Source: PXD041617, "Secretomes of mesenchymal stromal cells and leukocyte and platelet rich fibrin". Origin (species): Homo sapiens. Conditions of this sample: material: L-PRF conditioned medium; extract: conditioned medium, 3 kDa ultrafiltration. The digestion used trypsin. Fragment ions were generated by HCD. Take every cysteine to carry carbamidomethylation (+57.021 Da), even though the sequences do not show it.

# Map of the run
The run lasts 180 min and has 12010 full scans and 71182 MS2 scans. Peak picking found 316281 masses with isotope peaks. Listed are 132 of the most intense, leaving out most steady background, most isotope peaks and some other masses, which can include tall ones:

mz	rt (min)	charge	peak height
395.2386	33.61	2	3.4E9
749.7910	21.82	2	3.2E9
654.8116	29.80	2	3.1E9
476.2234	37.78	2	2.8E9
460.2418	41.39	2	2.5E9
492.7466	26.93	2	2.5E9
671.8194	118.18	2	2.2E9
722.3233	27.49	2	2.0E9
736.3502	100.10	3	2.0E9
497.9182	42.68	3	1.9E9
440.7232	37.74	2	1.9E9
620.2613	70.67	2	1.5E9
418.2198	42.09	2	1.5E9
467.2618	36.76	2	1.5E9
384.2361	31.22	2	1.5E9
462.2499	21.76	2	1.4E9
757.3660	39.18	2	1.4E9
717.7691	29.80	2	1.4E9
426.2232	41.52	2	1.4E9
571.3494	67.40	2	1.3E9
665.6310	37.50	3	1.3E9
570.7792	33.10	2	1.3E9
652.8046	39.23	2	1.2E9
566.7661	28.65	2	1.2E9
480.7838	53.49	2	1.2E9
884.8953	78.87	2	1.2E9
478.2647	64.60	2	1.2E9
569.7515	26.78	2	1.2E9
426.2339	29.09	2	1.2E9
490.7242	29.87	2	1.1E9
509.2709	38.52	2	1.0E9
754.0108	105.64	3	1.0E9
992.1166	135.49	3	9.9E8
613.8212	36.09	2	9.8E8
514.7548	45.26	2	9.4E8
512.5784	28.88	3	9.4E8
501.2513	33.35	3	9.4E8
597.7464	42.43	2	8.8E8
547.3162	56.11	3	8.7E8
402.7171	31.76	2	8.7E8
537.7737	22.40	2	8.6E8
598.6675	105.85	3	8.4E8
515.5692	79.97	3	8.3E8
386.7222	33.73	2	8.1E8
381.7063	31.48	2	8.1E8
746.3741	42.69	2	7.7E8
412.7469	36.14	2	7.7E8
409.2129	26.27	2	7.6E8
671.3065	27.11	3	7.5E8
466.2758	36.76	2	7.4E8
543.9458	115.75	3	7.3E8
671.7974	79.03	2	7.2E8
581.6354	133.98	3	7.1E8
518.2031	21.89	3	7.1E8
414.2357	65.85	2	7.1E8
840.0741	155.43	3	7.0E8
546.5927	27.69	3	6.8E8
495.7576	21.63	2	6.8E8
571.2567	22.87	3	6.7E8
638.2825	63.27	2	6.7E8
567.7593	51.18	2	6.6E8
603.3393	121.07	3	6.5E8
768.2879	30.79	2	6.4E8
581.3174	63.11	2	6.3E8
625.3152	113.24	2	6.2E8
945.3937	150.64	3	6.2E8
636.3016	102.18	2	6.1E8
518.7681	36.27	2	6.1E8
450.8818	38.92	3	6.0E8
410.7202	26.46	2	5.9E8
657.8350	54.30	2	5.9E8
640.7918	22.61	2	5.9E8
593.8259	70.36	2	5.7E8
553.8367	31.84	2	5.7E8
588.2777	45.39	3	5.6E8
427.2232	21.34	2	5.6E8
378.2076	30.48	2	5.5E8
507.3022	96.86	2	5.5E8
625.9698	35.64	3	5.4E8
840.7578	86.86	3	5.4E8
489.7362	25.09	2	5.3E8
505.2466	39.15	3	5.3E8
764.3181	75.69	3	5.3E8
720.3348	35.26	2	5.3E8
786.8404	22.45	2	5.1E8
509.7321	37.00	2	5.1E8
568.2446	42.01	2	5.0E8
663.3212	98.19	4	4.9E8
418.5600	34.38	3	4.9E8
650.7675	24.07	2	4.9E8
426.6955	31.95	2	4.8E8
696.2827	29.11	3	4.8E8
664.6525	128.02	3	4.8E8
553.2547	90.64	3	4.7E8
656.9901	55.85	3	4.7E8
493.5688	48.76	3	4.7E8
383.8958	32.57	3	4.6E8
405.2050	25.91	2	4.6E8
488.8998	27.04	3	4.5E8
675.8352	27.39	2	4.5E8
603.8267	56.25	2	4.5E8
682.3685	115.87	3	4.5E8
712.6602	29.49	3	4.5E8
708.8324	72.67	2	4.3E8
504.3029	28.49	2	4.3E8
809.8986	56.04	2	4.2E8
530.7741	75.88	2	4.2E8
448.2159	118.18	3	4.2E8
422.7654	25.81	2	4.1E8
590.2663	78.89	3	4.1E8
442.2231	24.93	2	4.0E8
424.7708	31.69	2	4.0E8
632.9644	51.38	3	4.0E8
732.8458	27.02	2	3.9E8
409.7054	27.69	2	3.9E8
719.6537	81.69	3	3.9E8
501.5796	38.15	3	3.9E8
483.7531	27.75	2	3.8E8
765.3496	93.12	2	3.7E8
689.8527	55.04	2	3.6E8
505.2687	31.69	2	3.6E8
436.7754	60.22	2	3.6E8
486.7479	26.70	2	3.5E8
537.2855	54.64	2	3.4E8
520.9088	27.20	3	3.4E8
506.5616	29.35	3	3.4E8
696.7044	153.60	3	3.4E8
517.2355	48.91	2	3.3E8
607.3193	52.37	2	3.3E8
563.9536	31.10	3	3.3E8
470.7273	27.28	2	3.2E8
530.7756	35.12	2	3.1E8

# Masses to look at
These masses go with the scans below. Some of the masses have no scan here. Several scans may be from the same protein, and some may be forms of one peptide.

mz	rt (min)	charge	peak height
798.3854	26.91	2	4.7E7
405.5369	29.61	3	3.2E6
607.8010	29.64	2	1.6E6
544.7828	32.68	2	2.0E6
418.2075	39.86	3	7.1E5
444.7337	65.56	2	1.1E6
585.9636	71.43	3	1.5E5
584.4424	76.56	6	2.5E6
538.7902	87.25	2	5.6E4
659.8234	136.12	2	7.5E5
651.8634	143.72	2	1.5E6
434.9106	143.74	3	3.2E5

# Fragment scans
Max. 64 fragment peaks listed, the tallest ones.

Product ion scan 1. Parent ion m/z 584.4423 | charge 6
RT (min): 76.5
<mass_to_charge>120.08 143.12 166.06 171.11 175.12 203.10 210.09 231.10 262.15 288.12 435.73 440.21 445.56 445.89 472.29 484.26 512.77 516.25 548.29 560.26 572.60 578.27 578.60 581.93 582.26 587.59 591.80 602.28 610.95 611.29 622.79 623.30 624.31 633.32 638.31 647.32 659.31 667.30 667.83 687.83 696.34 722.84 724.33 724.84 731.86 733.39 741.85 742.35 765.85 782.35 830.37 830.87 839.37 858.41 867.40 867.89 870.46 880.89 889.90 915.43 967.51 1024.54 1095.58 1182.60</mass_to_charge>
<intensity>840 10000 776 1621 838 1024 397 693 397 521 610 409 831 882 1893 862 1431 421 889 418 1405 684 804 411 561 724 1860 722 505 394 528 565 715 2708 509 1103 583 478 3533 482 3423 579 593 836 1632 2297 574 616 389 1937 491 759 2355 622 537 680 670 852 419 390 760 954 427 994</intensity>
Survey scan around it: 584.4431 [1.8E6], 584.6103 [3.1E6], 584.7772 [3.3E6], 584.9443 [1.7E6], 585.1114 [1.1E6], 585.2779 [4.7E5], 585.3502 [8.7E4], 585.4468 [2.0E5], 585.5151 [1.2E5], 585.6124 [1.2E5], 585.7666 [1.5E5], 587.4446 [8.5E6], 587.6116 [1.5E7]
Ranked matches:
  GLTEGLHGFHVHEFGDNTAGCT[Dehydrated]SAGPHFNPLSR (very weak, 30%)
Matched peaks: {"120.08": "Imm-F", "143.12": "a2", "171.11": "b2", "175.12": "y1", "203.10": "int TE-28", "231.10": "int TE", "262.15": "y2", "288.12": "int TEG", "435.73": "y7(2+)", "440.21": "b5-18", "472.29": "y4", "484.26": "y8(2+)", "512.77": "y9(2+)", "516.25": "b10-18(2+)", "548.29": "y10(2+)", "578.60": "b16(3+)", "591.80": "y11(2+)", "624.31": "y12-18(2+)", "633.32": "y12(2+)", "733.39": "y6", "741.85": "y14(2+)", "742.35": "y14(2+) isotope", "858.41": "b16-18(2+)", "867.40": "b16(2+)", "870.46": "y7", "915.43": "b17-18(2+)", "967.51": "y8", "1024.54": "y9", "1095.58": "y10", "1182.60": "y11"}

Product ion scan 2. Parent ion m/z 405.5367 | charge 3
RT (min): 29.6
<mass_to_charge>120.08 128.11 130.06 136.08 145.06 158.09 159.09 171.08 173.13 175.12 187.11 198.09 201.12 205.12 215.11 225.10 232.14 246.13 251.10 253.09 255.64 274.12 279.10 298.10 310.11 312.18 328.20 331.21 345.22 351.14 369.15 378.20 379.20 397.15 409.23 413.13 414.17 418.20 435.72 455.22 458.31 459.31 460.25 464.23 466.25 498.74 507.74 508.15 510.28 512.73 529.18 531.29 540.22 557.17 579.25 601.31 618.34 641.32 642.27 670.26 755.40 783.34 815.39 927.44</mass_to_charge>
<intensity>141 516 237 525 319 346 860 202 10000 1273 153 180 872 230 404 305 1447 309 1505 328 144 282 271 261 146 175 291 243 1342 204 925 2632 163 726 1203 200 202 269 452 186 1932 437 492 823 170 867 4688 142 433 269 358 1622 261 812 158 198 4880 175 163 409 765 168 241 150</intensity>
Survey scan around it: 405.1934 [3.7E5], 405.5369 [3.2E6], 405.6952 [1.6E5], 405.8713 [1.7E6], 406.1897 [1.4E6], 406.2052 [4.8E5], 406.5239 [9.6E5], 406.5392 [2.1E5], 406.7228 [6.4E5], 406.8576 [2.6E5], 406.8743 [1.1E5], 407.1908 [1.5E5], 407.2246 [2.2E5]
Ranked matches:
  SLSGDHCIIGR (very strong, 99%)
Matched peaks: {"145.06": "int SG", "158.09": "y1-17", "173.13": "a2", "175.12": "y1", "201.12": "b2", "215.11": "y2-17", "225.10": "int DH-28", "232.14": "y2", "246.13": "int CI-28", "253.09": "int DH", "274.12": "int CI", "298.10": "int HC", "310.11": "int GDH", "328.20": "y3-17", "345.22": "y3", "378.20": "y6(2+)", "397.15": "int SGDH", "413.13": "int DHC", "435.72": "y7(2+)", "455.22": "y8-18(2+)", "458.31": "y4", "464.23": "y8(2+)", "498.74": "y9-18(2+)", "507.74": "y9(2+)", "579.25": "b6-18", "601.31": "y5-17", "618.34": "y5", "755.40": "y6"}

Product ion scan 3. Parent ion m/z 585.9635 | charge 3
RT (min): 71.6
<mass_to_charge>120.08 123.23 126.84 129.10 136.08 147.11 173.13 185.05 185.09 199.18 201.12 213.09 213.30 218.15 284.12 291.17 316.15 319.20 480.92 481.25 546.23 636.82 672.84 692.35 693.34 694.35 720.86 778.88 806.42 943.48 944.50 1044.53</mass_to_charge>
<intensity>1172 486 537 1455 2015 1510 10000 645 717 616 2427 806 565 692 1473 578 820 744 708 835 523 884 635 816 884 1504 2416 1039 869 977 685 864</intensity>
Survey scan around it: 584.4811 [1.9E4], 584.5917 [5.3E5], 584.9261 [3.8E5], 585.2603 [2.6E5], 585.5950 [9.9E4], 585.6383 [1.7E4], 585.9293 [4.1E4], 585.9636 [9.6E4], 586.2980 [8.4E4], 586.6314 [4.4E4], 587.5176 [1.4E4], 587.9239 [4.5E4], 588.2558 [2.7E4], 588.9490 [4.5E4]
Ranked matches:
  SLDPADLTHDTTGLTAK (very strong, 99%)
Matched peaks: {"129.10": "y1-18", "147.11": "y1", "173.13": "a2", "185.09": "int DP-28", "201.12": "b2", "213.09": "int DP", "218.15": "y2", "284.12": "int DPA", "316.15": "b3", "319.20": "y3", "480.92": "y14(3+)", "481.25": "y14(3+) isotope", "636.82": "y12(2+)", "694.35": "b7-18", "720.86": "y14(2+)", "806.42": "y8", "943.48": "y9", "1044.53": "y10"}

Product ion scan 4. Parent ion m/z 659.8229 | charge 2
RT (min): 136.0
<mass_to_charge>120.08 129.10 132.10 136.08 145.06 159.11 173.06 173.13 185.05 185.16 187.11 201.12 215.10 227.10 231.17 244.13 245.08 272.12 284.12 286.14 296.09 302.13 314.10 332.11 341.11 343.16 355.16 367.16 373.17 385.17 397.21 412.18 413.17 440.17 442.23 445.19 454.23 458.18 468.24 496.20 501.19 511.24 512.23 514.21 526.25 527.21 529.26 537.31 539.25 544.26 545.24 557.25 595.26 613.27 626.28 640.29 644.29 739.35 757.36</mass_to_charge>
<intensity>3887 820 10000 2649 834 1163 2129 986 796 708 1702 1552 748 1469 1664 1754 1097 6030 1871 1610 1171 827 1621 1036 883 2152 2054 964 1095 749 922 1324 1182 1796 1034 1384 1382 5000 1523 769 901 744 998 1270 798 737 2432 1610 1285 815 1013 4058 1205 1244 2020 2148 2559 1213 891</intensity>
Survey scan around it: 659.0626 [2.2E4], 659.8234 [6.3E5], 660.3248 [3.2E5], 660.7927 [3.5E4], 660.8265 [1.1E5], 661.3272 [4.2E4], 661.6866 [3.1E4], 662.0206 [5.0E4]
Ranked matches:
  DGVADVSIEDSVI (very strong, 99%)
Matched peaks: {"132.10": "y1", "145.06": "a2", "159.11": "int VS-28", "173.06": "b2", "173.13": "int SI-28", "187.11": "int VS", "201.12": "int SI", "215.10": "int DV", "231.17": "y2", "244.13": "a3", "245.08": "int ED", "272.12": "b3", "284.12": "int DVS-18", "286.14": "int VAD", "302.13": "int DVS", "314.10": "int EDS-18", "332.11": "int EDS", "343.16": "b4", "373.17": "int ADVS", "440.17": "b5-18", "445.19": "int SIED", "458.18": "b5", "529.26": "a6", "539.25": "b6-18", "544.26": "y5-18", "557.25": "b6", "626.28": "b7-18", "644.29": "b7", "739.35": "b8-18", "757.36": "b8"}

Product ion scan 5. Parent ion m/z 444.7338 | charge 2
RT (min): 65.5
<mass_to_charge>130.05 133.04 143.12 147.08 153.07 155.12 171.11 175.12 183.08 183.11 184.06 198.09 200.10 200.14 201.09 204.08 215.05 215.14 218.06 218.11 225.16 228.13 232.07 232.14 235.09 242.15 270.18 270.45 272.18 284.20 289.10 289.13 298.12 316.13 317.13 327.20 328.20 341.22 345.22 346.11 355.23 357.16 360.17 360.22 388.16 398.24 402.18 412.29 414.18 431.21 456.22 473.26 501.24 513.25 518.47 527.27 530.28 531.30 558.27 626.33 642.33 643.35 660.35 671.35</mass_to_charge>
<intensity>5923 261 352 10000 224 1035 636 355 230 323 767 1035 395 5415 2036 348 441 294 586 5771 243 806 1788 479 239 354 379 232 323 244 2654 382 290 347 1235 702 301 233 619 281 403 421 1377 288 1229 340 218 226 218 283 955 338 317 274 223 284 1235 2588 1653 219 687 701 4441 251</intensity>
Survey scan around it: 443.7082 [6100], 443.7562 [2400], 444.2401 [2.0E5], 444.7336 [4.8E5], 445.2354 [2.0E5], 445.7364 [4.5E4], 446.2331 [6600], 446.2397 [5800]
Ranked matches:
  ACGVIGIAQ (very strong, 99%)
Matched peaks: {"130.05": "y1-17", "133.04": "Imm-C(cam)", "143.12": "int IG-28", "147.08": "y1", "171.11": "int IG", "200.10": "y2-18", "201.09": "y2-17", "204.08": "a2", "218.06": "int CG", "218.11": "y2", "232.07": "b2", "242.15": "int GIA", "270.18": "int GVI", "284.20": "int IGI", "289.10": "b3", "317.13": "int CGV", "327.20": "int GVIG", "355.23": "int IGIA", "360.17": "a4", "388.16": "b4", "473.26": "a5", "501.24": "b5", "530.28": "a6", "558.27": "b6", "671.35": "b7"}

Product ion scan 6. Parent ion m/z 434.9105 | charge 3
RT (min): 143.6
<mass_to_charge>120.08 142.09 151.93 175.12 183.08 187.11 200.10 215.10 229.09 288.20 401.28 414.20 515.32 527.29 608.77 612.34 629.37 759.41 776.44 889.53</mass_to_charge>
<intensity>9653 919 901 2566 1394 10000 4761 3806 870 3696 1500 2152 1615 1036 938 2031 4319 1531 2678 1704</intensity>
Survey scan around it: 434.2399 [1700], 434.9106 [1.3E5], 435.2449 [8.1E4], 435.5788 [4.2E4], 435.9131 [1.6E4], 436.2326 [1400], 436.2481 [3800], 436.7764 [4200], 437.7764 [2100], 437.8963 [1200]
Ranked matches:
  DVAQIFNNILR (very strong, 99%)
Matched peaks: {"120.08": "Imm-F", "175.12": "y1", "187.11": "a2", "200.10": "int AQ", "215.10": "b2", "229.09": "int NN", "288.20": "y2", "401.28": "y3", "414.20": "b4", "515.32": "y4", "527.29": "b5", "612.34": "y5-17", "629.37": "y5", "759.41": "y6-17", "776.44": "y6", "889.53": "y7"}

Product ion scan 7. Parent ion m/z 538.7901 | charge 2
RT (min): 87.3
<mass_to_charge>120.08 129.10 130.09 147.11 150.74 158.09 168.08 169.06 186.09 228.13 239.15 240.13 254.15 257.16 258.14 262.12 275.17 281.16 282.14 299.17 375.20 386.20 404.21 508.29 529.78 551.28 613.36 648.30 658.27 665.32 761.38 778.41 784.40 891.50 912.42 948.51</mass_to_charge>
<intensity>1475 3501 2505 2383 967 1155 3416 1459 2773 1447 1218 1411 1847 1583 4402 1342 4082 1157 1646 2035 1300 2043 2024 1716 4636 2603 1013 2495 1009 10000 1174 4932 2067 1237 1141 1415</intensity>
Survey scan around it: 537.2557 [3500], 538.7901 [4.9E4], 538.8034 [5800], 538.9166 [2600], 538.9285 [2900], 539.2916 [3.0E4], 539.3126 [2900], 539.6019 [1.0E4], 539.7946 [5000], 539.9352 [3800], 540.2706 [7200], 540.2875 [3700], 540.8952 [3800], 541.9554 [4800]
Ranked matches:
  QGIINFEQK (very strong, 99%)
Matched peaks: {"120.08": "Imm-F", "129.10": "y1-18", "130.09": "y1-17", "147.11": "y1", "158.09": "a2", "168.08": "b2-18", "169.06": "b2-17", "186.09": "b2", "228.13": "int IN", "257.16": "y2-18", "258.14": "y2-17", "262.12": "int NF", "275.17": "y2", "281.16": "b3-18", "282.14": "b3-17", "299.17": "b3", "386.20": "y3-18", "404.21": "y3", "508.29": "b5-18", "529.78": "precursor-18(2+)", "551.28": "y4", "648.30": "y5-17", "665.32": "y5", "761.38": "y6-17", "778.41": "y6", "784.40": "b7-18", "891.50": "y7", "948.51": "y8"}

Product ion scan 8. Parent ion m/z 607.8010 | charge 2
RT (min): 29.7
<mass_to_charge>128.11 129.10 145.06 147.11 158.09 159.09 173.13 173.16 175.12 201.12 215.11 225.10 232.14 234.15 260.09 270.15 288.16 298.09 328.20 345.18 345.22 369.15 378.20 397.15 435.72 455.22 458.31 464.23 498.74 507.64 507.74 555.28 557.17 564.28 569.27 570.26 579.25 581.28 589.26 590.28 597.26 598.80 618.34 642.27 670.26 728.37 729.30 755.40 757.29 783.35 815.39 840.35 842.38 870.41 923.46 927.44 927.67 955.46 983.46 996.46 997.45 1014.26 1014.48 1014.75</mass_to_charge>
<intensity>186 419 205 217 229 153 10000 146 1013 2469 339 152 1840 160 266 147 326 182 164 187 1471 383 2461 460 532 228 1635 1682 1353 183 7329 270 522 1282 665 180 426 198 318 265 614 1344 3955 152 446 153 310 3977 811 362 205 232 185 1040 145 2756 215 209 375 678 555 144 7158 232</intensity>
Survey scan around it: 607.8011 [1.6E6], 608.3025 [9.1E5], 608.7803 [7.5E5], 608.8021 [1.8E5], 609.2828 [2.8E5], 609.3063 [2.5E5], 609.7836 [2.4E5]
Same neutral mass as scan 2, at another charge and at about the same time. Shared peaks include that scan's y3, y4, y5, y6, y6(2+), y7(2+), y8(2+) and y9(2+).
Ranked matches:
  SLSGDHCIIGR (very strong, 99%)
Matched peaks: {"145.06": "int SG", "158.09": "y1-17", "173.13": "a2", "175.12": "y1", "201.12": "b2", "215.11": "y2-17", "232.14": "y2", "260.09": "int SGD", "270.15": "b3-18", "288.16": "b3", "298.09": "int HC", "328.20": "y3-17", "345.18": "b4", "345.22": "y3", "378.20": "y6(2+)", "397.15": "int SGDH", "435.72": "y7(2+)", "455.22": "y8-18(2+)", "458.31": "y4", "464.23": "y8(2+)", "498.74": "y9-18(2+)", "507.74": "y9(2+)", "555.28": "y10-18(2+)", "564.28": "y10(2+)", "579.25": "b6-18", "598.80": "precursor-18(2+)", "618.34": "y5", "729.30": "a7", "755.40": "y6", "757.29": "b7", "927.44": "y8", "955.46": "a9", "983.46": "b9", "996.46": "y9-18", "997.45": "y9-17", "1014.48": "y9"}

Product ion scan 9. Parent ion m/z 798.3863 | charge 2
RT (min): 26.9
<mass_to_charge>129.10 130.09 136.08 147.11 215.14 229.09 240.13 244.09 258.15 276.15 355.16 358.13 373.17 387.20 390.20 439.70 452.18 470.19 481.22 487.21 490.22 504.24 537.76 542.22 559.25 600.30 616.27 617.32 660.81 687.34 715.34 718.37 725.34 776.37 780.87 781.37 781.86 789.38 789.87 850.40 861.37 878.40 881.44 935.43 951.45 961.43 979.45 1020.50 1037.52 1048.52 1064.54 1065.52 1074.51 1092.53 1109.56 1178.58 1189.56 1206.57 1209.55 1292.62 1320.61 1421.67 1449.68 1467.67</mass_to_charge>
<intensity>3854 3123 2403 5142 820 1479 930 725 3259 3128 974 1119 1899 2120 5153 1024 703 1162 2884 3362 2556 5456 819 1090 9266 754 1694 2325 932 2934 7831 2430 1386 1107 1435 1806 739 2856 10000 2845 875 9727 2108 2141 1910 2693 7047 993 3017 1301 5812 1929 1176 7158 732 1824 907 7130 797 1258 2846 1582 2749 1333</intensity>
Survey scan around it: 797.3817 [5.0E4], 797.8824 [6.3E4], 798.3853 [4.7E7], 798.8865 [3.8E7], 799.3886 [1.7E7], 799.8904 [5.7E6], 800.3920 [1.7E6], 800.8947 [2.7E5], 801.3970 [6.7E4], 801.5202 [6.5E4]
Ranked matches: unidentified

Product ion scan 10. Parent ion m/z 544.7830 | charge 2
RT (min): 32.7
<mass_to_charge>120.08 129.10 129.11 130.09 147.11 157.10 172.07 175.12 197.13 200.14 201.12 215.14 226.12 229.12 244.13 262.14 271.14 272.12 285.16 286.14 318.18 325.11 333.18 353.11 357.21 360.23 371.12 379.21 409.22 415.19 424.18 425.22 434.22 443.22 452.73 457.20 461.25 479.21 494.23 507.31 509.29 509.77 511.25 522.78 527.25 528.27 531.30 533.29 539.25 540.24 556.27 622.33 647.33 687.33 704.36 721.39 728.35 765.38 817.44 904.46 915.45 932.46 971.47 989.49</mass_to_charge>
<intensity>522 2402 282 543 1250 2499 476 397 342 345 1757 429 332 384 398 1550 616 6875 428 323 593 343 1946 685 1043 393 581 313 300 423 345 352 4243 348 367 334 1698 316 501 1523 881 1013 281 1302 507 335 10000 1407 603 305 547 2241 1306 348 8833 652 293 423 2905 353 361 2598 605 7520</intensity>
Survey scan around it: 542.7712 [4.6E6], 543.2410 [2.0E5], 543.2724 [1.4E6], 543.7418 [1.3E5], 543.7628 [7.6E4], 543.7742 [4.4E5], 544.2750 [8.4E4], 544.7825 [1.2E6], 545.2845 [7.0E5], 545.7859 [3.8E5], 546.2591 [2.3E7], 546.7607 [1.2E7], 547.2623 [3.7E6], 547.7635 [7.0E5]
Ranked matches:
  VGDLGNVTADK (very strong, 99%)
Matched peaks: {"129.10": "a2", "130.09": "y1-17", "147.11": "y1", "157.10": "b2", "172.07": "int GN", "201.12": "int VT", "229.12": "int DL", "244.13": "a3", "262.14": "y2", "271.14": "int GNV", "272.12": "b3", "285.16": "int LGN", "286.14": "int GDL", "333.18": "y3", "409.22": "y8(2+)", "434.22": "y4", "533.29": "y5", "539.25": "b6-17", "556.27": "b6", "647.33": "y6", "687.33": "y7-17", "704.36": "y7", "817.44": "y8", "932.46": "y9", "971.47": "y10-18", "989.49": "y10"}

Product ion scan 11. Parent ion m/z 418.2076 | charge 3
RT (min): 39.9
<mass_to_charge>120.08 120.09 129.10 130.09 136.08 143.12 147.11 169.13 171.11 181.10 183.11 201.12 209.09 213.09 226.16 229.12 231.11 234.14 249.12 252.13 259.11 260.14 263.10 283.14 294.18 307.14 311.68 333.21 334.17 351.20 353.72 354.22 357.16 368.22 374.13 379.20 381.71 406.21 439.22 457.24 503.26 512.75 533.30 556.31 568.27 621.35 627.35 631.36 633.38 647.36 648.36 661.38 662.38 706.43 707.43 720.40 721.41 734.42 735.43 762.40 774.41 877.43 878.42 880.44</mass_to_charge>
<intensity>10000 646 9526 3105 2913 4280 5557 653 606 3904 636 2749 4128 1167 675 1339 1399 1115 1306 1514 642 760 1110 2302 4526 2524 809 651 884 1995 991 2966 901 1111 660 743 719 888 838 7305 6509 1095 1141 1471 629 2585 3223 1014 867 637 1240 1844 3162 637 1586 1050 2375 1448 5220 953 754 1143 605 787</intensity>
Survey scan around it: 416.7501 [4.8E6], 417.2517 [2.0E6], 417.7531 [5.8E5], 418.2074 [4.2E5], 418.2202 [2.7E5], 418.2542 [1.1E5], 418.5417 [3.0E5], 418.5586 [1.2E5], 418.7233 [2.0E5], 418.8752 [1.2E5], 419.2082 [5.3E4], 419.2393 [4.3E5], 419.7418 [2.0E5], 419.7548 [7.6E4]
Ranked matches:
  VEFDMKPVCK (very strong, 99%)
Matched peaks: {"120.08": "Imm-F", "129.10": "y1-18", "130.09": "y1-17", "147.11": "y1", "201.12": "a2", "229.12": "b2", "252.13": "y4(2+)", "307.14": "y2", "357.16": "int PVC", "381.71": "y6(2+)", "406.21": "y3", "439.22": "y7(2+)", "503.26": "y4", "512.75": "y8(2+)", "568.27": "y9-18(2+)", "631.36": "y5", "762.40": "y6", "877.43": "y7"}

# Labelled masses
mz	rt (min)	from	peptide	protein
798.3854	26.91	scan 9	no label	-
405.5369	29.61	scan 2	SLSGDHCIIGR	SOD1
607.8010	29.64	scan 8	SLSGDHCIIGR	SOD1
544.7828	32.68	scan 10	VGDLGNVTADK	SOD1
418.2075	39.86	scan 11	VEFDMKPVCK	LIMS1 (or a close relative)
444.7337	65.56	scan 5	ACGVIGIAQ	SOD1
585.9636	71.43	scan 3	SLDPADLTHDTTGLTAK	NENF
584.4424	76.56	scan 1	GLTEGLHGFHVHEFGDNTAGCT[Dehydrated]SAGPHFNPLSR (only a guess)	SOD1, if the peptide is right
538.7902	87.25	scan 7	QGIINFEQK	SOD1
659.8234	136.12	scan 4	DGVADVSIEDSVI	SOD1
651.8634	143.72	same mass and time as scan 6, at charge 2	DVAQIFNNILR	CAB39
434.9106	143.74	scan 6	DVAQIFNNILR	CAB39

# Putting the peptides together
- Scans 2, 4, 5, 7, 8 and 10: 5 peptides of Superoxide dismutase [Cu-Zn] (SOD1, P00441). These scans cover residues 16-24, 82-116 and 146-154 of its 154 residues. Scan 1 may belong here too.